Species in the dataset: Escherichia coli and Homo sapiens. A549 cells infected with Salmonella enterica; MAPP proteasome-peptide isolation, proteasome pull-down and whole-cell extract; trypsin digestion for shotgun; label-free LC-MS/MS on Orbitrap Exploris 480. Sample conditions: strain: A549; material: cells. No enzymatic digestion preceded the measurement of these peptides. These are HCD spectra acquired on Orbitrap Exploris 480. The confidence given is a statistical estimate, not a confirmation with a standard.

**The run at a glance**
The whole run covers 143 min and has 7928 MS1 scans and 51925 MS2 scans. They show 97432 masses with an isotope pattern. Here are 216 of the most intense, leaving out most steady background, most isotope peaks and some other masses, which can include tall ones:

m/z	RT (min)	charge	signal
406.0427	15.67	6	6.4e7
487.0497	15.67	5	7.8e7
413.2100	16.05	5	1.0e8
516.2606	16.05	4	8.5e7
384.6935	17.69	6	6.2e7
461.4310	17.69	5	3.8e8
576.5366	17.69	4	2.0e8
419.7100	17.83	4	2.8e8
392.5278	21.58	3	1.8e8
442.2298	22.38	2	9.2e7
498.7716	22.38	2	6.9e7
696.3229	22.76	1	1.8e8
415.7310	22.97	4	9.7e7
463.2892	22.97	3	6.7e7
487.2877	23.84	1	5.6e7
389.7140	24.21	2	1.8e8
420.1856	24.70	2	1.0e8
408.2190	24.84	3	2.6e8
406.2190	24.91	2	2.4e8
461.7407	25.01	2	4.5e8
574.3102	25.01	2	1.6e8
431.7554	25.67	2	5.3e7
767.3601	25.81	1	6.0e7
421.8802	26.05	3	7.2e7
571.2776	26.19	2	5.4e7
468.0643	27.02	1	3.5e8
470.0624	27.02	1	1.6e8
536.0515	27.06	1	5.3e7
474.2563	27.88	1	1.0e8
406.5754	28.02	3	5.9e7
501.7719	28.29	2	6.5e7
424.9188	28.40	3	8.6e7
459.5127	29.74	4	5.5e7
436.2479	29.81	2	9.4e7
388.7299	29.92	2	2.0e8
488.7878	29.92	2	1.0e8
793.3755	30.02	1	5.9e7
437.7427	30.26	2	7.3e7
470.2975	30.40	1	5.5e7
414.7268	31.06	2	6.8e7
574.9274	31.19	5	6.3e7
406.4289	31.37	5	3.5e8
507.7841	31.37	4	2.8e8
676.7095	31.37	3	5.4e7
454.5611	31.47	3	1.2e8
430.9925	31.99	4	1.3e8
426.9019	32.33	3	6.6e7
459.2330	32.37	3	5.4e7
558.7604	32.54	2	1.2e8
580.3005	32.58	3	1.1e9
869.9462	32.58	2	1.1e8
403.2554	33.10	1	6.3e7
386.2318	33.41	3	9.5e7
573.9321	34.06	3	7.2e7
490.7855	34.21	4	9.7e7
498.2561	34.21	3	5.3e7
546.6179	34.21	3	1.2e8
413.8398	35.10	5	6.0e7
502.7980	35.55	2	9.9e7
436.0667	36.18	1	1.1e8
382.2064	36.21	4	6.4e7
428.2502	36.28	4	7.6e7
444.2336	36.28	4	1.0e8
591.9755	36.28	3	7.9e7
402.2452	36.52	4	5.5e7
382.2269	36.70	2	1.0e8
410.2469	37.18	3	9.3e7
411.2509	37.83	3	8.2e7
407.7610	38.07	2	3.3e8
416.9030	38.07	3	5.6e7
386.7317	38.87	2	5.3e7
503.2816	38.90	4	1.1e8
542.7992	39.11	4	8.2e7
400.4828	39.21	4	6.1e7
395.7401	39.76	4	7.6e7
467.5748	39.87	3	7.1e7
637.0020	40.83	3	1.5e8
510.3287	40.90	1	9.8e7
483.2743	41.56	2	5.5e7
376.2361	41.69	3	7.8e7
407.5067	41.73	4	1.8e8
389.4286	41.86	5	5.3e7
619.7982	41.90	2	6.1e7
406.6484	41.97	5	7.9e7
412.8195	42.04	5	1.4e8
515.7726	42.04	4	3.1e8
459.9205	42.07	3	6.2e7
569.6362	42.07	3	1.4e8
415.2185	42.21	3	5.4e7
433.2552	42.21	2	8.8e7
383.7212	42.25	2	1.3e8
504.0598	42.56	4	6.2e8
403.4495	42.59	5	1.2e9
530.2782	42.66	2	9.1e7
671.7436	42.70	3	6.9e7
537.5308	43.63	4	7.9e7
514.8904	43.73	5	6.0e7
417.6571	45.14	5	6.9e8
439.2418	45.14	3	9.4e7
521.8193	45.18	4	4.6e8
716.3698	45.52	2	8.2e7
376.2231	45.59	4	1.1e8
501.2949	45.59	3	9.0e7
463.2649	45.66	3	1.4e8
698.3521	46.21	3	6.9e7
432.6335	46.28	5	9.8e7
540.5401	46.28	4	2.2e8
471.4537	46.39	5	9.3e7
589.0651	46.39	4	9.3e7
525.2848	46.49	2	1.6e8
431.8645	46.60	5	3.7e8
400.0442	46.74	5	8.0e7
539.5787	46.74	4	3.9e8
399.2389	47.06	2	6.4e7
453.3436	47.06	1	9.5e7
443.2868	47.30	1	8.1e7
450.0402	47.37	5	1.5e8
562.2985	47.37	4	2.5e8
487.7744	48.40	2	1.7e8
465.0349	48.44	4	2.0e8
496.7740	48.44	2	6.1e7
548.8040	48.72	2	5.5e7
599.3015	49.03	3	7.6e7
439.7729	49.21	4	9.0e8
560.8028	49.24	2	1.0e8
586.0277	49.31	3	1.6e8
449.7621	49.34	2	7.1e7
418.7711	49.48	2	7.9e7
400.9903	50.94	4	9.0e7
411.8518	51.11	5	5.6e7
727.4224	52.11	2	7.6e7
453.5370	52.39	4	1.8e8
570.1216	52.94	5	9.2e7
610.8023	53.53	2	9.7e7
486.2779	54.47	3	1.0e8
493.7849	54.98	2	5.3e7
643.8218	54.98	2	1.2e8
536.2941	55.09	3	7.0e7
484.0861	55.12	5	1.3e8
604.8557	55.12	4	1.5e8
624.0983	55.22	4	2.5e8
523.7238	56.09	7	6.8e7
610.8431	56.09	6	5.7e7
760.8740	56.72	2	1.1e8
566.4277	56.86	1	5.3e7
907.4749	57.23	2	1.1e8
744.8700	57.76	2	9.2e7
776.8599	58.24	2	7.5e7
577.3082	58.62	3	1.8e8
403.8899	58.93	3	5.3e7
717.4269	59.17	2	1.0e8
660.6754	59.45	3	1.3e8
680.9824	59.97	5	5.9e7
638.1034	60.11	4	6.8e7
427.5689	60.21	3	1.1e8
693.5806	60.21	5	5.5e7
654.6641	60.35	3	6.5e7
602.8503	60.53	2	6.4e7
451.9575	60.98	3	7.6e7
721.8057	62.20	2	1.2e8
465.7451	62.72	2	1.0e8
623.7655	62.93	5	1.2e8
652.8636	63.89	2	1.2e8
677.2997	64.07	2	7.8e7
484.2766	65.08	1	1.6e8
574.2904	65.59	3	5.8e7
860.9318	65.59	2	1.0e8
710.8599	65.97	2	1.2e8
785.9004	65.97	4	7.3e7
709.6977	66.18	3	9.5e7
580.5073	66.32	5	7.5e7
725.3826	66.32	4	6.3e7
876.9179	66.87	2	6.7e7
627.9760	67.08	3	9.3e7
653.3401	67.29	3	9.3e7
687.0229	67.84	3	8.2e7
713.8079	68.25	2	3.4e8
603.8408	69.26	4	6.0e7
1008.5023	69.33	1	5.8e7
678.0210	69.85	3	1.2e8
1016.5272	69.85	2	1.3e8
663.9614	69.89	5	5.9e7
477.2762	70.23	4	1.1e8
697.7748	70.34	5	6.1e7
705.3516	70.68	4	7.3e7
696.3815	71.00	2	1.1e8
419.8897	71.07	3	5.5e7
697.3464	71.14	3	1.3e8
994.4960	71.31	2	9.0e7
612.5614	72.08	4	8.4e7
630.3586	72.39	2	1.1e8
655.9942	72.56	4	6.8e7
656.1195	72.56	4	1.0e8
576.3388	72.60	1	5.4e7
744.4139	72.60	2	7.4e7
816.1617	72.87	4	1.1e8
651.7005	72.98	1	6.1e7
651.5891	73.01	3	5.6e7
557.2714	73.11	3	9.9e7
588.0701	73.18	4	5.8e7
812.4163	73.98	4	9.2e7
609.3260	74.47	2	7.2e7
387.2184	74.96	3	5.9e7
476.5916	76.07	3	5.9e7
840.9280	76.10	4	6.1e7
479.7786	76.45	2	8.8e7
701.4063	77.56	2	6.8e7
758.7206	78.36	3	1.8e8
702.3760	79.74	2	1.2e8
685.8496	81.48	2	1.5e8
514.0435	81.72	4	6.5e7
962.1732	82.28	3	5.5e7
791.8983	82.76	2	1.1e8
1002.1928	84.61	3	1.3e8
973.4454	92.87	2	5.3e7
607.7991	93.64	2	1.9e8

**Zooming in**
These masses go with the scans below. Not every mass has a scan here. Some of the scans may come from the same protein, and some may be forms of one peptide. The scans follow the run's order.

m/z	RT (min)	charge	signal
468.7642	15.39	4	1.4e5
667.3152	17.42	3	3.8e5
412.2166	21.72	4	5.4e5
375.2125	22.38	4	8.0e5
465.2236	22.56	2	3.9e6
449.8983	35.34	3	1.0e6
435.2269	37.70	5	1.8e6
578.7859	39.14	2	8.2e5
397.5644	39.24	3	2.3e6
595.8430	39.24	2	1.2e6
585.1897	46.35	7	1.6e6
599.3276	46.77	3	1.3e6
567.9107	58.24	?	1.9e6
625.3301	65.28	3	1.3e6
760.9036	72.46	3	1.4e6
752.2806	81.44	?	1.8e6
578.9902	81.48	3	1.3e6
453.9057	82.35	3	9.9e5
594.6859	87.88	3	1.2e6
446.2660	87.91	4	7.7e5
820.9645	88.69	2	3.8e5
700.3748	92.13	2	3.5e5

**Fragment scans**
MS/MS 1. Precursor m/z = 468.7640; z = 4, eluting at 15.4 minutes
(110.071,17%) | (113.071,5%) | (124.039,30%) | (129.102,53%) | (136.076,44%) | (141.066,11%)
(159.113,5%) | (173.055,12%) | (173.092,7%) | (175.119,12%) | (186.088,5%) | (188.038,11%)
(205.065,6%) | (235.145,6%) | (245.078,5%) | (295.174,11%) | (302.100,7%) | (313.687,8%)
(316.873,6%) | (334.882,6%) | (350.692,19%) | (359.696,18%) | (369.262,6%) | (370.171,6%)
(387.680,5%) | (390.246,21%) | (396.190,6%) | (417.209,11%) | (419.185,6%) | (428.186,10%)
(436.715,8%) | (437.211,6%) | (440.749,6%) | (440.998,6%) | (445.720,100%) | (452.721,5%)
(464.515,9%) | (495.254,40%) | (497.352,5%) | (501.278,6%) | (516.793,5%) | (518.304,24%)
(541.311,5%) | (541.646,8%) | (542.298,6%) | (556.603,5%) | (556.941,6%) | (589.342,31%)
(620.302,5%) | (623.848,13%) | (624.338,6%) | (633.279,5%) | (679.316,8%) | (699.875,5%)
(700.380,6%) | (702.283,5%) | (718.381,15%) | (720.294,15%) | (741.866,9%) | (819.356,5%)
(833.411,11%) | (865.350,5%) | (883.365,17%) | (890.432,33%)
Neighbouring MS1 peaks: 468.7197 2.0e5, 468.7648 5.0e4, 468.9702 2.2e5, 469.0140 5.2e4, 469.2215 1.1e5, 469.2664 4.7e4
What each peak is: {"imm. H": 110.071, "imm. Y": 136.076, "y5++": 313.687, "b3": 369.262, "y3": 370.171, "p-NH3++++": 464.515, "b4": 497.352, "b8++": 516.793, "y9++": 542.298, "b10++": 623.848}
Possible peptides:
1. RVLKEYKDVDKKHVD (90%)
Protein: Adenylyl cyclase-associated protein 1 (CAP1, Q01518)
Likely co-fragmented peptide: GM[Oxidation]GQKDSYVGDEAQSKR, charge 4, m/z 468.72; its peaks: y1 175.119, b2 205.065, y3 390.246, y4 518.304, y5 589.342, y7 833.411, b8 883.365, y8 890.432

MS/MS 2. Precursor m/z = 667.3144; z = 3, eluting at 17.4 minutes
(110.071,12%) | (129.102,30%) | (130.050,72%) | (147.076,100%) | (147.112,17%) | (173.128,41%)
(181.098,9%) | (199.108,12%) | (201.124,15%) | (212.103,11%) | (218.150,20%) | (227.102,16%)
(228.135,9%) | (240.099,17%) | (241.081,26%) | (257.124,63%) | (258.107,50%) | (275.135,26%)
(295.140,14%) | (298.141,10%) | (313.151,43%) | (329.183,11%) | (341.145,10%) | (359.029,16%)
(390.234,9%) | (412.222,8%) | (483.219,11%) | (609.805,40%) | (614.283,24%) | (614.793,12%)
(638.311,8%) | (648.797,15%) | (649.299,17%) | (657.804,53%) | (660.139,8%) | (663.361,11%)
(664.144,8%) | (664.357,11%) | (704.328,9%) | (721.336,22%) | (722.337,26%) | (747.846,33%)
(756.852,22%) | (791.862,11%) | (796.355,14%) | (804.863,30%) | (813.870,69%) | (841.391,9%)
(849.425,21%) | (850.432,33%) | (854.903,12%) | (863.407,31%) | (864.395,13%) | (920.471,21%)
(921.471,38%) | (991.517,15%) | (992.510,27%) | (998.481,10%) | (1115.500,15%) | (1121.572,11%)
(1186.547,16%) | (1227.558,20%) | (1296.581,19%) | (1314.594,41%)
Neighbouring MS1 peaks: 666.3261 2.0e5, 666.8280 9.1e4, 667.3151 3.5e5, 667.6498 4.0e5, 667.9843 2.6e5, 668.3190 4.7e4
What each peak is: {"imm. H": 110.071, "y1-NH3": 130.050, "y1": 147.076, "a2": 173.128, "int(PT-H2O)": 181.098, "int(PT)": 199.108, "b2": 201.124, "int(VQ)": 228.135, "y2-H2O": 257.124, "y2-NH3": 258.107, "y2": 275.135, "int(PTN-H2O)": 295.140, "int(PTN)": 313.151, "b3": 329.183, "int(PTNV)": 412.222, "b11++": 614.283, "b12-H2O++": 648.797, "b12-H2O++ iso1": 649.299, "b12++": 657.804, "b6-H2O": 663.361, "b14-H2O++": 747.846, "b14++": 756.852, "b15-H2O++": 804.863, "b15++": 813.870, "b16++": 863.407, "b9": 998.481, "b11": 1227.558, "b12-H2O": 1296.581, "b12": 1314.594}
Possible peptides:
1. SLQSKHSTENDSPTNVQQ (99%)
Protein: Protein farnesyltransferase/geranylgeranyltransferase type-1 subunit alpha (FNTA, P49354)
Likely co-fragmented peptide: GGPEAAKSDETAAK, charge 2, m/z 666.33; its peaks: y1 147.112, b3 212.103, y2 218.150, b4 341.145, y4 390.234, b6 483.219, y7 721.336, y9 920.471

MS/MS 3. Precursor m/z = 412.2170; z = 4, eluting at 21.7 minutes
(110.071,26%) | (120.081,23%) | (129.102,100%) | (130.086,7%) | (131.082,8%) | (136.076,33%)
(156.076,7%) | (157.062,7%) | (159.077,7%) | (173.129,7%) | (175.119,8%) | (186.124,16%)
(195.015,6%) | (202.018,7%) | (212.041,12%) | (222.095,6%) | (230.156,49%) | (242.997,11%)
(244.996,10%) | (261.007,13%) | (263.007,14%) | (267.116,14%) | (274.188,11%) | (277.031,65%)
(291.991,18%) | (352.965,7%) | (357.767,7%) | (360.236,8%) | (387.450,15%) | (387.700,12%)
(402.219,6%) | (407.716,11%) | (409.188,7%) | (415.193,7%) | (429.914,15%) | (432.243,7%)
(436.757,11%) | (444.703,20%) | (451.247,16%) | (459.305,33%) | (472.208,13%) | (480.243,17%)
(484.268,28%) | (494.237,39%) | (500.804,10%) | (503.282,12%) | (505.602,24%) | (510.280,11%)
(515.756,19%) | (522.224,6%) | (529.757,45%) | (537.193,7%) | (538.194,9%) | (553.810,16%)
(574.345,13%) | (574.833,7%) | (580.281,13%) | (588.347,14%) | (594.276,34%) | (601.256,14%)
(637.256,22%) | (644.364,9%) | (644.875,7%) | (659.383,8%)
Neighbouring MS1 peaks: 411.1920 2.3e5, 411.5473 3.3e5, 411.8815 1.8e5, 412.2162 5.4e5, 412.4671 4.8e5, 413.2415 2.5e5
What each peak is: {"y4++": 230.156, "y2": 274.188, "p-H2O++++": 407.716, "b6++": 409.188, "b3": 415.193, "b7++": 444.703, "y4": 459.305, "b8++": 494.237, "b9++": 529.757, "y5": 588.347, "b10++": 594.276, "y6": 659.383}
Possible peptides:
1. REEMDRAVAEGKRV (99%)
Protein: Bifunctional coenzyme A synthase (COASY, Q13057)

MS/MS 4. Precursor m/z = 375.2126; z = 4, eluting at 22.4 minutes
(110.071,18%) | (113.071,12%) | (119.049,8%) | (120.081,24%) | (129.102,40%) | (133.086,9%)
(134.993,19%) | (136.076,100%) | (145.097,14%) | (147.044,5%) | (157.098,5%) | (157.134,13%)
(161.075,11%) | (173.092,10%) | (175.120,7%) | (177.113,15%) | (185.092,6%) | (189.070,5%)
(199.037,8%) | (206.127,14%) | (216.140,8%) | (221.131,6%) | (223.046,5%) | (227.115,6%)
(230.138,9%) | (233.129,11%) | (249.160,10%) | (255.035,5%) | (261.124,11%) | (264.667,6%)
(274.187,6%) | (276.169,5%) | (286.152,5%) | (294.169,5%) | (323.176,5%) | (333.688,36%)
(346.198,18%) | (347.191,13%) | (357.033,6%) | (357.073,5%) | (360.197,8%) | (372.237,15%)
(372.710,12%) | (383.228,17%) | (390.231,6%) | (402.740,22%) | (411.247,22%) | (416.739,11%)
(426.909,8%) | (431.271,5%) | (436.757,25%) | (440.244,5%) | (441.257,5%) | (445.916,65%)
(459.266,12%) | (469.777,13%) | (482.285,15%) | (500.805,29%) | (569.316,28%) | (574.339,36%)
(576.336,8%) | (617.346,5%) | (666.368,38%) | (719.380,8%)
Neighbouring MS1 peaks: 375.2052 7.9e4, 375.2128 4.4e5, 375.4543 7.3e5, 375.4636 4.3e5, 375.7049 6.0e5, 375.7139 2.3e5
What each peak is: {"imm. H": 110.071, "imm. Y": 136.076, "int(SP-CO)": 157.098, "int(SP)": 185.092, "y3++": 206.127, "b4-H2O++": 221.131, "b2-NH3": 227.115, "b4++": 230.138, "y4-NH3++": 233.129, "int(PY)": 261.124, "y2": 274.187, "int(HR)": 294.169, "y6++": 333.688, "y9+++": 347.191, "b6++": 360.197, "b3": 372.237, "y7++": 390.231, "y3": 411.247, "b7++": 416.739, "a4": 431.271, "b4-H2O": 441.257, "b4": 459.266, "y4": 482.285, "y5": 569.316, "y6": 666.368, "b6": 719.380}
Possible peptides:
1. SRKSPYLPSAHRV (99%)
Protein: Tubulin gamma-2 chain (TUBG2, Q9NRH3) (or a close relative)

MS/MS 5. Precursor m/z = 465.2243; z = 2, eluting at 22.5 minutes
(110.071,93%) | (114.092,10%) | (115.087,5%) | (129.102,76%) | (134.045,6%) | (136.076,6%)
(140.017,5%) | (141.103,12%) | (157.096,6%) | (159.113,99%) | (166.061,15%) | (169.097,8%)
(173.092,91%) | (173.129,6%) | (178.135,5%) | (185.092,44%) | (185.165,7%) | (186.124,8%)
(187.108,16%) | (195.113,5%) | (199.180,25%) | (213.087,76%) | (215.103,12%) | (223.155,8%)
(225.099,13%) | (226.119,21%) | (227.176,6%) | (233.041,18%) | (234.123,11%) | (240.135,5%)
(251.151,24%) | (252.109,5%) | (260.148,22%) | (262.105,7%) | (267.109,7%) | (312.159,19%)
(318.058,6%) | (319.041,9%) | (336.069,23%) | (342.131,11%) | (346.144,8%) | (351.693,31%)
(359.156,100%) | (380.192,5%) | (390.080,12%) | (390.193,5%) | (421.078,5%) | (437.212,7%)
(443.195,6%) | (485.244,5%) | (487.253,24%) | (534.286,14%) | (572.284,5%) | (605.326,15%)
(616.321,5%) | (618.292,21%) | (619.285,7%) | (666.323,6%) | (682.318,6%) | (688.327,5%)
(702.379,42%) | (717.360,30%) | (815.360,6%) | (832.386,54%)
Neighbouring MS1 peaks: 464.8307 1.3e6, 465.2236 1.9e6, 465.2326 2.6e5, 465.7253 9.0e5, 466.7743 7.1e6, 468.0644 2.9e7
What each peak is: {"y1": 134.045, "a2": 185.092, "b2": 213.087, "y2": 262.105, "b3": 312.159, "y3-NH3": 342.131, "int(DVM)": 346.144, "y3": 359.156, "b7-NH3++": 390.193, "b4": 443.195, "y4": 487.253, "y5": 618.292, "y6": 717.360, "y7-NH3": 815.360, "y7": 832.386}
Possible peptides:
1. PDVMKPQD (99%)
Protein: Elongin-B (ELOB, Q15370)

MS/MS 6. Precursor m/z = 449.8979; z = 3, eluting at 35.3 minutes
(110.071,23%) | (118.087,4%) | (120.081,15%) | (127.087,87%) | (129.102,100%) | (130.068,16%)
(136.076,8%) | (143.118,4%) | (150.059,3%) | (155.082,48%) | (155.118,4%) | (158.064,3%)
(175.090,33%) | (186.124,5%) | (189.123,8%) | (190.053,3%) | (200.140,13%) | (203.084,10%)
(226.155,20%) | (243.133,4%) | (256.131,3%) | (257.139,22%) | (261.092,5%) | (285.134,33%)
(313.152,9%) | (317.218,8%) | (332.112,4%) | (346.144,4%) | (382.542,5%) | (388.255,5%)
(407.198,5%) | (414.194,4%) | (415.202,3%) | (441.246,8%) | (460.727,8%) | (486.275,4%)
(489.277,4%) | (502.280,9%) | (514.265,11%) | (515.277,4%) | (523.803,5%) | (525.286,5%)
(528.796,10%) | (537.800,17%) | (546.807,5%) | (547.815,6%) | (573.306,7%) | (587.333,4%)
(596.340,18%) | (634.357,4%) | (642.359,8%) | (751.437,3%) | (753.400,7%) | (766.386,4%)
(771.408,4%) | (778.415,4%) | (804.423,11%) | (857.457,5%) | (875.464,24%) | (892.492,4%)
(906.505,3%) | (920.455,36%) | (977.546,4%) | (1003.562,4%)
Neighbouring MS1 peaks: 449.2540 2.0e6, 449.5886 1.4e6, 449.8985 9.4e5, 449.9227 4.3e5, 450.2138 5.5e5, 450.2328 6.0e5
What each peak is: {"imm. Y": 136.076, "y1": 150.059, "a2": 175.090, "b2": 203.084, "y2-H2O": 261.092, "y10+++": 382.542, "y3": 407.198, "y8++": 460.727, "b5": 525.286, "y10++": 573.306, "y6": 766.386, "y8": 920.455}
Possible peptides:
1. MAPKPGPYVKEM (99%)
Protein: Adenylyl cyclase-associated protein 1 (CAP1, Q01518)

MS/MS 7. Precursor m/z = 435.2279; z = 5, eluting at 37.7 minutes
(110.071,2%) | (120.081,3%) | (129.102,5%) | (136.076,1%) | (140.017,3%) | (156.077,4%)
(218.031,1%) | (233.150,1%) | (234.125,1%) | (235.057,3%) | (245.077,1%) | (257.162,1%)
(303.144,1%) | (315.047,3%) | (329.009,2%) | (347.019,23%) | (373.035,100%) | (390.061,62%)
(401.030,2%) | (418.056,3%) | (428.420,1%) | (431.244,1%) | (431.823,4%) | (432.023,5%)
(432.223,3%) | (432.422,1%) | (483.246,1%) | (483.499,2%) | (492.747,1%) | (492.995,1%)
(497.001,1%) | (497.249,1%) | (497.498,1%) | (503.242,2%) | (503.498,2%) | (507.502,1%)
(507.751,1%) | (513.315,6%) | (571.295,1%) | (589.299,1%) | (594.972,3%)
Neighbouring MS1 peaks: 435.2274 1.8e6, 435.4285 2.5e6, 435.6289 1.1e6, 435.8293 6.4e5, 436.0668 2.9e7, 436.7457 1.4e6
What each peak is: {"imm. H": 110.071, "imm. F": 120.081, "imm. Y": 136.076, "y1": 156.077, "y2": 303.144, "y3": 431.244, "p-NH3^5": 431.823, "p-NH3^5 iso1": 432.023, "p-NH3^5 iso2": 432.223, "p-NH3^5 iso3": 432.422, "y14+++": 571.295, "y5": 589.299, "y15+++": 594.972}
Possible peptides:
1. KNFAELARRGYYNGTKFH (90%)
Protein: Peptidyl-prolyl cis-trans isomerase-like 1 (PPIL1, Q9Y3C6)

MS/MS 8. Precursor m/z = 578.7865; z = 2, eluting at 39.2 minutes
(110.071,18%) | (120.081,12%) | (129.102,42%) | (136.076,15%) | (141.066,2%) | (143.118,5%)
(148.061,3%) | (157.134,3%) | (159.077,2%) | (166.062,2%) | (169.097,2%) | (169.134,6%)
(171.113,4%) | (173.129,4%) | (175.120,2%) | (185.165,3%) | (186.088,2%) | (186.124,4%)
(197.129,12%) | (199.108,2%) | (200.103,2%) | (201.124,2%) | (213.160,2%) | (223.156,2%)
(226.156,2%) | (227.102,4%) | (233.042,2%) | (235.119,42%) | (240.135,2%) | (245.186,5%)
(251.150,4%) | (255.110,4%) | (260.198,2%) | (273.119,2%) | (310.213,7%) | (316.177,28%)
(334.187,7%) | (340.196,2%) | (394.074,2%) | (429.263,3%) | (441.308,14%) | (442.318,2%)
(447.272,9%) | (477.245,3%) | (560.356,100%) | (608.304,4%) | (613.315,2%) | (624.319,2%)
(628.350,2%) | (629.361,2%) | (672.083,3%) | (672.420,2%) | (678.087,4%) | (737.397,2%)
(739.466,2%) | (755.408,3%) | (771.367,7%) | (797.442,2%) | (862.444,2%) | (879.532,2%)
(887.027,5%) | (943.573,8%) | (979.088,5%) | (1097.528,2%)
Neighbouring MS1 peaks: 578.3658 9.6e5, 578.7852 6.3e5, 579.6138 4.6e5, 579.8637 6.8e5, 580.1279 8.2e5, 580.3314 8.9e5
What each peak is: {"imm. F": 120.081, "imm. Y": 136.076, "y1": 148.061, "b3": 186.088, "b4-H2O": 255.110, "b4": 273.119, "y8-H2O++": 477.245, "y5": 608.304, "y6": 771.367, "b9": 862.444}
Possible peptides:
1. GGASIYGKQFE (75%)
2. another sequence or form (25%)
Protein: Peptidyl-prolyl cis-trans isomerase-like 1 (PPIL1, Q9Y3C6), if the peptide is right

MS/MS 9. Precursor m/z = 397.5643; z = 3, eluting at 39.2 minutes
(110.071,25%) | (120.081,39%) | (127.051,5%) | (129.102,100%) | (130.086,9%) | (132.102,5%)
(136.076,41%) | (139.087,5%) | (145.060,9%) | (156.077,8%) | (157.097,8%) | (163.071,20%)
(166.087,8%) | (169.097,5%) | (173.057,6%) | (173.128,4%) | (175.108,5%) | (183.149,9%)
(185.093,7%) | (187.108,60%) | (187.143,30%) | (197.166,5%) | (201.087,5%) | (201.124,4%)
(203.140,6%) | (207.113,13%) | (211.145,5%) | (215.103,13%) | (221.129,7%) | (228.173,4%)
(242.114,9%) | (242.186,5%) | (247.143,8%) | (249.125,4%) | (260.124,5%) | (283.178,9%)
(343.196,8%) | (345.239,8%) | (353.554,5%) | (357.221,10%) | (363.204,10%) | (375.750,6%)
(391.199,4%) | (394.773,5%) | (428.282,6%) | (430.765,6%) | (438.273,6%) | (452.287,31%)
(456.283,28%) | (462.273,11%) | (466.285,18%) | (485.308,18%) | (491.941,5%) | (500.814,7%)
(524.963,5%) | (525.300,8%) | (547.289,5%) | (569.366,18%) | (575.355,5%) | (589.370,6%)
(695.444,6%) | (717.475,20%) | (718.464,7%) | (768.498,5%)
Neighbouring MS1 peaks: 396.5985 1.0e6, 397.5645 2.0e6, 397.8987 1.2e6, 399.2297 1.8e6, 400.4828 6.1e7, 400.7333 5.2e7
What each peak is: {"imm. Y": 136.076, "y2-H2O": 145.060, "y2": 163.071, "a2": 187.108, "b2": 215.103, "y3-H2O": 242.114, "y3": 260.124, "b3": 343.196, "int(KAY)": 363.204, "b7-H2O++": 375.750, "b4-H2O": 438.273, "b4": 456.283, "b8++": 466.285, "b5": 569.366, "b7": 768.498}
Possible peptides:
1. DVKIIKAYPSG (99%)
Protein: Peptidyl-prolyl cis-trans isomerase-like 1 (PPIL1, Q9Y3C6)

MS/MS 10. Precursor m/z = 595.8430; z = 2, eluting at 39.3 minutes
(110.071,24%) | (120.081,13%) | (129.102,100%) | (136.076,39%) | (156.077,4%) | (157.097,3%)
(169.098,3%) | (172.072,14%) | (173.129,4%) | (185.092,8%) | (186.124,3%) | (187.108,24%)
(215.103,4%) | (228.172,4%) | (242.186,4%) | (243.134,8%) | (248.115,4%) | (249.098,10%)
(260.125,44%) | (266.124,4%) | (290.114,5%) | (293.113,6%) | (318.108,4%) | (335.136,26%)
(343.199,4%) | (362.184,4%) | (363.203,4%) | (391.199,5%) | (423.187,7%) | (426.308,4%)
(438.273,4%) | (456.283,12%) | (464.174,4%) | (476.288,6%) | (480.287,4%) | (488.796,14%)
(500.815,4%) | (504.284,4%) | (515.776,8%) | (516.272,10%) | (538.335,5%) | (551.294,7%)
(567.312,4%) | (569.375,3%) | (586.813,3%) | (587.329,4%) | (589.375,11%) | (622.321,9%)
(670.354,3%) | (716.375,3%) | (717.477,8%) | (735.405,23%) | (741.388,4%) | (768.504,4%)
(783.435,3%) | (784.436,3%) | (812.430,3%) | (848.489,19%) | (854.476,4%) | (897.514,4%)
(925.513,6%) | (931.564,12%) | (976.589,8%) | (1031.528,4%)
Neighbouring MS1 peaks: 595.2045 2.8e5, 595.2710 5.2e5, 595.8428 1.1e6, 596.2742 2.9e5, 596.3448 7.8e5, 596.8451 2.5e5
Same neutral mass as scan 9, at another charge and at about the same time. Shared peaks include scan 9's b2, b3, b4, b7 and y3.
What each peak is: {"imm. Y": 136.076, "a2": 187.108, "b2": 215.103, "y3": 260.125, "b3": 343.199, "int(KAY)": 363.203, "y4": 423.187, "int(IIKA)": 426.308, "b4-H2O": 438.273, "b4": 456.283, "int(IKAY)": 476.288, "y9-NH3++": 480.287, "y9++": 488.796, "y10++": 538.335, "p-NH3++": 587.329, "y6": 622.321, "y7": 735.405, "b7": 768.504, "y8": 848.489, "b8": 931.564, "y9": 976.589}
Possible peptides:
1. DVKIIKAYPSG (99%)
Protein: Peptidyl-prolyl cis-trans isomerase-like 1 (PPIL1, Q9Y3C6)

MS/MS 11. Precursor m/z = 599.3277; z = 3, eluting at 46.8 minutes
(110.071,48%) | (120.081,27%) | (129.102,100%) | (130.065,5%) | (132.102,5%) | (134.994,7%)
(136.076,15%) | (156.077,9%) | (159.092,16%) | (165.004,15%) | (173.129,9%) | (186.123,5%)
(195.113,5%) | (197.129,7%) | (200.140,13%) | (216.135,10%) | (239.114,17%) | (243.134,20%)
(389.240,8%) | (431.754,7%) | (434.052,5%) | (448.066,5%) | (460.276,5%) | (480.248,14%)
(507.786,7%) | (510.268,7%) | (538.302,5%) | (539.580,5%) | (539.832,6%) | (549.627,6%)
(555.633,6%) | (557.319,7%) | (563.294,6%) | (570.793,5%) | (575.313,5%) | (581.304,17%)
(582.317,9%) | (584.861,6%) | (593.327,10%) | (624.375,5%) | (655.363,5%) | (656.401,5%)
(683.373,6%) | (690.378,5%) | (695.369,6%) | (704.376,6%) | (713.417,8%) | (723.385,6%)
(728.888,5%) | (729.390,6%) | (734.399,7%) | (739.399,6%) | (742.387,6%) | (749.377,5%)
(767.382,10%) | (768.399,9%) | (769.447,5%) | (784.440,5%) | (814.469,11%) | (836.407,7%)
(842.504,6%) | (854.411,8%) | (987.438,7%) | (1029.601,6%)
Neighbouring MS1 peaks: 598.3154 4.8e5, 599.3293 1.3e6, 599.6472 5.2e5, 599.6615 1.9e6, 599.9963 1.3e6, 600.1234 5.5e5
What each peak is: {"imm. H": 110.071, "y1": 132.102, "imm. W": 159.092, "b2": 239.114, "y2-H2O": 243.134, "y3": 389.240, "y4": 460.276, "b5": 510.268, "b6-H2O": 563.294, "b11++": 570.793, "b6": 581.304, "p-H2O+++": 593.327, "y6": 656.401, "b14-H2O++": 695.369, "b14++": 704.376, "y7": 713.417, "b7-H2O": 749.377, "b7": 767.382, "y8": 814.469, "b8-H2O": 836.407, "b8": 854.411, "y10": 1029.601}
Possible peptides:
1. HTTGLAWSKTGPVAKEL (99%)
Protein: Adenylyl cyclase-associated protein 1 (CAP1, Q01518)

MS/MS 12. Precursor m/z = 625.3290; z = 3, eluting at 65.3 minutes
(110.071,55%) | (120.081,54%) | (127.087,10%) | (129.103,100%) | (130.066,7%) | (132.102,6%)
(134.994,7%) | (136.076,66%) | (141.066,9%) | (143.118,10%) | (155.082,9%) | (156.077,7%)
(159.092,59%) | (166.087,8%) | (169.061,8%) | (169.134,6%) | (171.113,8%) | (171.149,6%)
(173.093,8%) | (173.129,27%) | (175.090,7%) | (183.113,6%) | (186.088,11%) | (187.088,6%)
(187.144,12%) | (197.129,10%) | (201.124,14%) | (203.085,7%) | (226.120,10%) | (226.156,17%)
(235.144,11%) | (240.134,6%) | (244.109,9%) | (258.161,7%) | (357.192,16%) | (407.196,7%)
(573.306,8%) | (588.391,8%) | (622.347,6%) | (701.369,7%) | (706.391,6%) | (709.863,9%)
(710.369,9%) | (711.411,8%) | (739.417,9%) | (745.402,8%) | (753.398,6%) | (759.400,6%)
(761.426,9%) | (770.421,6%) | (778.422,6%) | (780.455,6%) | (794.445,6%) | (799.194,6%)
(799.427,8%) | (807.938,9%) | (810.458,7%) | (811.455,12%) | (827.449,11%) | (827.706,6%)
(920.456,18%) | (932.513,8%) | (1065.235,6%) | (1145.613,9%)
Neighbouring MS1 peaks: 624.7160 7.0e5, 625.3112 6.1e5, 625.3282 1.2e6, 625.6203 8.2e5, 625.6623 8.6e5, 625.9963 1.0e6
Against scan 6, the neutral mass is about 526.29 Da heavier. Shared peaks include that scan's y3, y8 and y10++.
What each peak is: {"imm. Y": 136.076, "a2": 143.118, "imm. W": 159.092, "b2": 171.113, "b3": 357.192, "y3": 407.196, "y10++": 573.306, "y13++": 709.863, "y13++ iso1": 710.369, "y14++": 759.400, "y8": 920.456, "y10": 1145.613}
Possible peptides:
1. LGWVAMAPKPGPYVKEM (90%)
Protein: Adenylyl cyclase-associated protein 1 (CAP1, Q01518)

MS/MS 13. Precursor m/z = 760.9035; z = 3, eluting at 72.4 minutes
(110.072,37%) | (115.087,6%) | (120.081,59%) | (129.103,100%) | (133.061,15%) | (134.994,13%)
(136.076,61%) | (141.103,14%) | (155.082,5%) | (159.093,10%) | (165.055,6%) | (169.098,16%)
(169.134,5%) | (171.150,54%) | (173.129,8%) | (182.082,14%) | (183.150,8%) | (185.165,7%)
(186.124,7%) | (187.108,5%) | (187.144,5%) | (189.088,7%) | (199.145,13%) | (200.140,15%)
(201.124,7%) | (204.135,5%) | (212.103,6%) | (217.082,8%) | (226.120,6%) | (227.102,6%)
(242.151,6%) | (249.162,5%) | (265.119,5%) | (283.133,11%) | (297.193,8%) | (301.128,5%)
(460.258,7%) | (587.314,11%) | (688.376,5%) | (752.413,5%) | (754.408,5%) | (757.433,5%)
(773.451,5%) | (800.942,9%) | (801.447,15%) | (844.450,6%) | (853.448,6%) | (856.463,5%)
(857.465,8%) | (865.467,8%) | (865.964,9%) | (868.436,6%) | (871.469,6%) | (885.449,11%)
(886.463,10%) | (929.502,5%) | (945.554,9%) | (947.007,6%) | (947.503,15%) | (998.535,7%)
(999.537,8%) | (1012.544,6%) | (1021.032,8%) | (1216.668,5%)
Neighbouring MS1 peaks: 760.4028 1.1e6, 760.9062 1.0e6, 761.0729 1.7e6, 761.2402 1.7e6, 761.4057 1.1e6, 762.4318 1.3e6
What each peak is: -
Possible peptides: not identified

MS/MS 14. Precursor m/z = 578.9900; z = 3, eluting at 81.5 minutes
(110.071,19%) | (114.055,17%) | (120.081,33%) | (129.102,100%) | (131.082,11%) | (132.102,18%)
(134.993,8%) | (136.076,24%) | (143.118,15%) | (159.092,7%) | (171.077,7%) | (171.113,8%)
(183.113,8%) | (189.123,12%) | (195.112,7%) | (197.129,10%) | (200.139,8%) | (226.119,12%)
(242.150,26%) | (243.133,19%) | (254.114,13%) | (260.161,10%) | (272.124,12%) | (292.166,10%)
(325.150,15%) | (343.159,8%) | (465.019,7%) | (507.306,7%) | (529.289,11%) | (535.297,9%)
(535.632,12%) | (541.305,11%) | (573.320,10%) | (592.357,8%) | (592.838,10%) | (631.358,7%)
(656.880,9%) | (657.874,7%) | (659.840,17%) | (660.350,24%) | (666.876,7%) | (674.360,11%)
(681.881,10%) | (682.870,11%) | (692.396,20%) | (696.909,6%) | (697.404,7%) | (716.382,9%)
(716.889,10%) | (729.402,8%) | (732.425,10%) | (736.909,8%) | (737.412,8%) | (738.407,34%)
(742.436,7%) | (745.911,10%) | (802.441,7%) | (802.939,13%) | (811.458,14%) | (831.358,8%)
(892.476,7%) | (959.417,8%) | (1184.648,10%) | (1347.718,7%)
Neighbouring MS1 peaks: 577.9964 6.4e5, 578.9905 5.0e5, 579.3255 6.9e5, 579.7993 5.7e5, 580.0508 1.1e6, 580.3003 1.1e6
What each peak is: {"b1": 114.055, "y1": 132.102, "imm. Y": 136.076, "b2": 171.077, "y2-H2O": 242.150, "y2-NH3": 243.133, "b3-H2O": 254.114, "y2": 260.161, "b3": 272.124, "b4-H2O": 325.150, "b4": 343.159, "p-NH3+++": 573.320, "y10-H2O++": 631.358, "b12++": 674.360, "y11++": 696.909, "b13-H2O++": 729.402, "y12++": 732.425, "b13++": 738.407, "b14++": 802.441, "y14-NH3++": 802.939, "y14++": 811.458, "b11": 1184.648, "b12": 1347.718}
Possible peptides:
1. [Acetyl]-AGTALKRLMAEYKQL (99%)
Protein: Ubiquitin-conjugating enzyme E2 G2 (UBE2G2, P60604)

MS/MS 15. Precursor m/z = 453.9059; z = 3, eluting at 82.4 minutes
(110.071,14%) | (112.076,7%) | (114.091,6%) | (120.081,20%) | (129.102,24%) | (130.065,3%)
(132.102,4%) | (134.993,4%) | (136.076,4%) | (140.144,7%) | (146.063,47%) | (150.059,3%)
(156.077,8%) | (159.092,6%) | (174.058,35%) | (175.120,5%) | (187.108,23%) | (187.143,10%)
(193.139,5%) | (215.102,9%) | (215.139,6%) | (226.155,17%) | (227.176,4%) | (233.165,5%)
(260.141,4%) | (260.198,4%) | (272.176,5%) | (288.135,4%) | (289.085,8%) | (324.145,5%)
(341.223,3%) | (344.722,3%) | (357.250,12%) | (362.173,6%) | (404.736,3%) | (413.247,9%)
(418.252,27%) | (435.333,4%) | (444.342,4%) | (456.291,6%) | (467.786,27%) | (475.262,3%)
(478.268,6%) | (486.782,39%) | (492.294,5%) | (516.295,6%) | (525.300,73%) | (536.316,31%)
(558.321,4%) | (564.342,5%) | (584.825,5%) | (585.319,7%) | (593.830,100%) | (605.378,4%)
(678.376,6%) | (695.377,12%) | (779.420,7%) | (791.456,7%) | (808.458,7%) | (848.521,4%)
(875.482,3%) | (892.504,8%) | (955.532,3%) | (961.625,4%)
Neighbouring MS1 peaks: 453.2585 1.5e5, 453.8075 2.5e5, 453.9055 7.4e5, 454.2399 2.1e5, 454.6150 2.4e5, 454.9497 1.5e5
What each peak is: {"imm. H": 110.071, "imm. F": 120.081, "a1": 146.063, "y1": 156.077, "b1": 174.058, "int(DV-CO)": 187.108, "int(DV)": 215.102, "b2": 289.085, "int(DVF)": 362.173, "y6-NH3++": 404.736, "y6++": 413.247, "y7-NH3++": 478.268, "y7++": 486.782, "y8++": 536.316, "y4-NH3": 564.342, "y9-H2O++": 584.825, "y9-NH3++": 585.319, "y9++": 593.830, "y5-NH3": 695.377, "y6-NH3": 808.458, "y7-NH3": 955.532}
Possible peptides:
1. [Acetyl]-MDVFLMIRRH (95%)
Protein: Elongin-B (ELOB, Q15370)

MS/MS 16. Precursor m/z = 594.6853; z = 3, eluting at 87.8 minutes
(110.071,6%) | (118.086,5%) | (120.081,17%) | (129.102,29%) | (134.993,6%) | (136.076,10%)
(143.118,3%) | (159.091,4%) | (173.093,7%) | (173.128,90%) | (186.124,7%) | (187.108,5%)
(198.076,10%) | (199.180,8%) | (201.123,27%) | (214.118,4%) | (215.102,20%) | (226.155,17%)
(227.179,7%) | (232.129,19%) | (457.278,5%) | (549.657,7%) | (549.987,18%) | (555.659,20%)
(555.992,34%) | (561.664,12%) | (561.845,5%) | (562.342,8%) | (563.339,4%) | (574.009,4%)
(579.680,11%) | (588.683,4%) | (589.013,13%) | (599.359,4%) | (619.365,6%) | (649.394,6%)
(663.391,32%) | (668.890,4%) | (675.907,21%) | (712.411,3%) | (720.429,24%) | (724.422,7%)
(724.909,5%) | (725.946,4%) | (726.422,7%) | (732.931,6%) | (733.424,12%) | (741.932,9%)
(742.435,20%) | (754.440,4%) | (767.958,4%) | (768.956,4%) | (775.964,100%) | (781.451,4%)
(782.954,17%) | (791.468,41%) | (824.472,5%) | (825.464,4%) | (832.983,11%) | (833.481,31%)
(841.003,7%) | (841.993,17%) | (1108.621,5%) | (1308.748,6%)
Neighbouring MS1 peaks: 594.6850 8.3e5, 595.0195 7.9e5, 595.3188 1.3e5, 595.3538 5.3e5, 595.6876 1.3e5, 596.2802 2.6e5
What each peak is: {"y1": 118.086, "a2": 173.128, "b2": 201.123, "y2-H2O": 214.118, "y2-NH3": 215.102, "int(PK)": 226.155, "y2": 232.129, "y4": 457.278, "p-H2O+++": 588.683, "p-NH3+++": 589.013, "b10++": 599.359, "y10-NH3++": 619.365, "b11++": 663.391, "b13++": 775.964, "y13-NH3++": 782.954, "y13++": 791.468, "b14-NH3++": 824.472, "b14++": 832.983, "y14++": 841.003, "b11-NH3": 1308.748}
Possible peptides:
1. TVLDVMRRLLQPKNV (90%)
Protein: Tubulin gamma-2 chain (TUBG2, Q9NRH3) (or a close relative)

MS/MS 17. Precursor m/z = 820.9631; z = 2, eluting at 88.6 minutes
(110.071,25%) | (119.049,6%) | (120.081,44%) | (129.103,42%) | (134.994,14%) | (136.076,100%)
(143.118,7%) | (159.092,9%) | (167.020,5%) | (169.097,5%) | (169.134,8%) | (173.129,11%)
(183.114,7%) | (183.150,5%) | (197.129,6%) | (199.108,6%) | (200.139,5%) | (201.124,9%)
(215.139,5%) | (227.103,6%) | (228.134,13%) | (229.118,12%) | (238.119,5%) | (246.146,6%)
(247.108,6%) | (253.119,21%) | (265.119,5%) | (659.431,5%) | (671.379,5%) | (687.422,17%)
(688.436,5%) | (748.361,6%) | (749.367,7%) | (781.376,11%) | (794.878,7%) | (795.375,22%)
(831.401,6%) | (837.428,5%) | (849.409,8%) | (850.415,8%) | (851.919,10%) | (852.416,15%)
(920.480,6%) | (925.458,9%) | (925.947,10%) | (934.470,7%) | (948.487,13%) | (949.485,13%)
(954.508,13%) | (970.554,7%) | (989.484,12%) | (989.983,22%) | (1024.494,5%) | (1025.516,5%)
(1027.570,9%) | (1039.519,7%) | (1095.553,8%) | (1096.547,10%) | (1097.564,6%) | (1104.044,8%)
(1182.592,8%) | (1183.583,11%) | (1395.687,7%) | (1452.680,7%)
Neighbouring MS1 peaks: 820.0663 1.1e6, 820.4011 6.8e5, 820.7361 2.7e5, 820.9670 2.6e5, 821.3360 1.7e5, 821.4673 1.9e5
What each peak is: {"imm. F": 120.081, "imm. W": 159.092, "y2-H2O": 228.134, "y2-NH3": 229.118, "y2": 246.146, "a6": 659.431, "y7": 671.379, "b6": 687.422, "y9": 954.508, "b8": 970.554, "b9": 1027.570}
Possible peptides:
1. KLANFIPWGPASIQV (85%)
2. another sequence or form (15%)
Protein: Tubulin gamma-2 chain (TUBG2, Q9NRH3) (or a close relative)

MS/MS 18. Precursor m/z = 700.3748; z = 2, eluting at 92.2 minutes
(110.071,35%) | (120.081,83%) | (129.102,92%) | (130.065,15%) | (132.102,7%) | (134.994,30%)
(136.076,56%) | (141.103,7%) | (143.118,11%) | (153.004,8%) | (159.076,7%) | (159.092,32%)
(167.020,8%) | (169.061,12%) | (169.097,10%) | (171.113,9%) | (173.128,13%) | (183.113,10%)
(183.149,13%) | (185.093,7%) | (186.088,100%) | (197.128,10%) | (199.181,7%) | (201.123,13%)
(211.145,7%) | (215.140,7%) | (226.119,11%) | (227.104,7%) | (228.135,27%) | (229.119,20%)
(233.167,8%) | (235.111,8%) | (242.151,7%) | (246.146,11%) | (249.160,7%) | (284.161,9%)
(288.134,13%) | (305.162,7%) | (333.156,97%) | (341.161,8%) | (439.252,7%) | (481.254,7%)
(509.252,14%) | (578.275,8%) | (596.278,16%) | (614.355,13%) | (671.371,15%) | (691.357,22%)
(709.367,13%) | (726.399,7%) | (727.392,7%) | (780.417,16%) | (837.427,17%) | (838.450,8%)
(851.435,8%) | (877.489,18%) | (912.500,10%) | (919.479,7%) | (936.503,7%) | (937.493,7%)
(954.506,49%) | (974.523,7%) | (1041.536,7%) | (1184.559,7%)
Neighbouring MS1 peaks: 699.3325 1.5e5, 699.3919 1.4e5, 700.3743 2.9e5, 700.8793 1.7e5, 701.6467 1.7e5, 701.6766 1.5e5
Against scan 17, the neutral mass is about 241.18 Da lighter. Shared peaks include scan 17's y2, y7 and y9.
What each peak is: {"imm. F": 120.081, "int(PA-CO)": 141.103, "int(AS)": 159.076, "imm. W": 159.092, "b2-NH3": 169.061, "int(PA)": 169.097, "int(SI-CO)": 173.128, "int(SI-H2O)": 183.113, "int(IP-CO)": 183.149, "b2": 186.088, "int(SI)": 201.123, "int(IP)": 211.145, "int(GPA)": 226.119, "y2-H2O": 228.135, "y2-NH3": 229.119, "int(IQ)": 242.151, "y2": 246.146, "a3": 305.162, "b3": 333.156, "int(PWG)": 341.161, "int(PWGPA)": 509.252, "y6": 614.355, "y7": 671.371, "y9-H2O": 936.503, "y9": 954.506}
Possible peptides:
1. ANFIPWGPASIQV (98%)
Protein: Tubulin gamma-2 chain (TUBG2, Q9NRH3) (or a close relative)

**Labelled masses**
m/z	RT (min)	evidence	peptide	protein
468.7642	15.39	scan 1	RVLKEYKDVDKKHVD	CAP1
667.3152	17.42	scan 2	SLQSKHSTENDSPTNVQQ	FNTA
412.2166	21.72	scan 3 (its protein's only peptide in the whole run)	REEMDRAVAEGKRV	COASY (rests on one peptide)
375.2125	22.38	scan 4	SRKSPYLPSAHRV	TUBG2 (or a close relative)
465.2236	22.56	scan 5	PDVMKPQD	ELOB
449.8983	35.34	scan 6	MAPKPGPYVKEM	CAP1
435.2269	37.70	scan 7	KNFAELARRGYYNGTKFH	PPIL1
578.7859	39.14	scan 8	GGASIYGKQFE (uncertain)	PPIL1, if the peptide is right
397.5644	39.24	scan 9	DVKIIKAYPSG	PPIL1
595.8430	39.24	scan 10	DVKIIKAYPSG	PPIL1
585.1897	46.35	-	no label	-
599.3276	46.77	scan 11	HTTGLAWSKTGPVAKEL	CAP1
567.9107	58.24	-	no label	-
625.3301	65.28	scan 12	LGWVAMAPKPGPYVKEM	CAP1
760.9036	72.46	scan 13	no label	-
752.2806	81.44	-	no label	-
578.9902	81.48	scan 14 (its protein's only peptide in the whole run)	[Acetyl]-AGTALKRLMAEYKQL	UBE2G2 (rests on one peptide)
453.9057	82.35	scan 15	[Acetyl]-MDVFLMIRRH	ELOB
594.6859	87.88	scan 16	TVLDVMRRLLQPKNV	TUBG2 (or a close relative)
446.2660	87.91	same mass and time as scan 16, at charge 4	TVLDVMRRLLQPKNV	TUBG2 (or a close relative)
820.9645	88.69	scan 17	KLANFIPWGPASIQV	TUBG2 (or a close relative)
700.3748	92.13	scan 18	ANFIPWGPASIQV	TUBG2 (or a close relative)

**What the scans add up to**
- Scans 1, 6, 11 and 12: 4 peptides of Adenylyl cyclase-associated protein 1 (CAP1, Q01518). These scans cover residues 141-157, 167-181 and 201-217 of its 475 residues.
- Scans 4, 16, 17 and 18: 4 peptides of Tubulin gamma-2 chain (TUBG2, Q9NRH3). These scans cover residues 289-303, 344-358 and 361-373 of its 451 residues. Each could also come from a close relative.
- Scans 5 and 15: 2 peptides of Elongin-B (ELOB, Q15370). These scans cover residues 1-10 and 100-107 of its 118 residues.
- Scans 7, 9 and 10: 2 peptides of Peptidyl-prolyl cis-trans isomerase-like 1 (PPIL1, Q9Y3C6). These scans cover residues 37-54 and 156-166 of its 166 residues. Scan 8 may belong here too.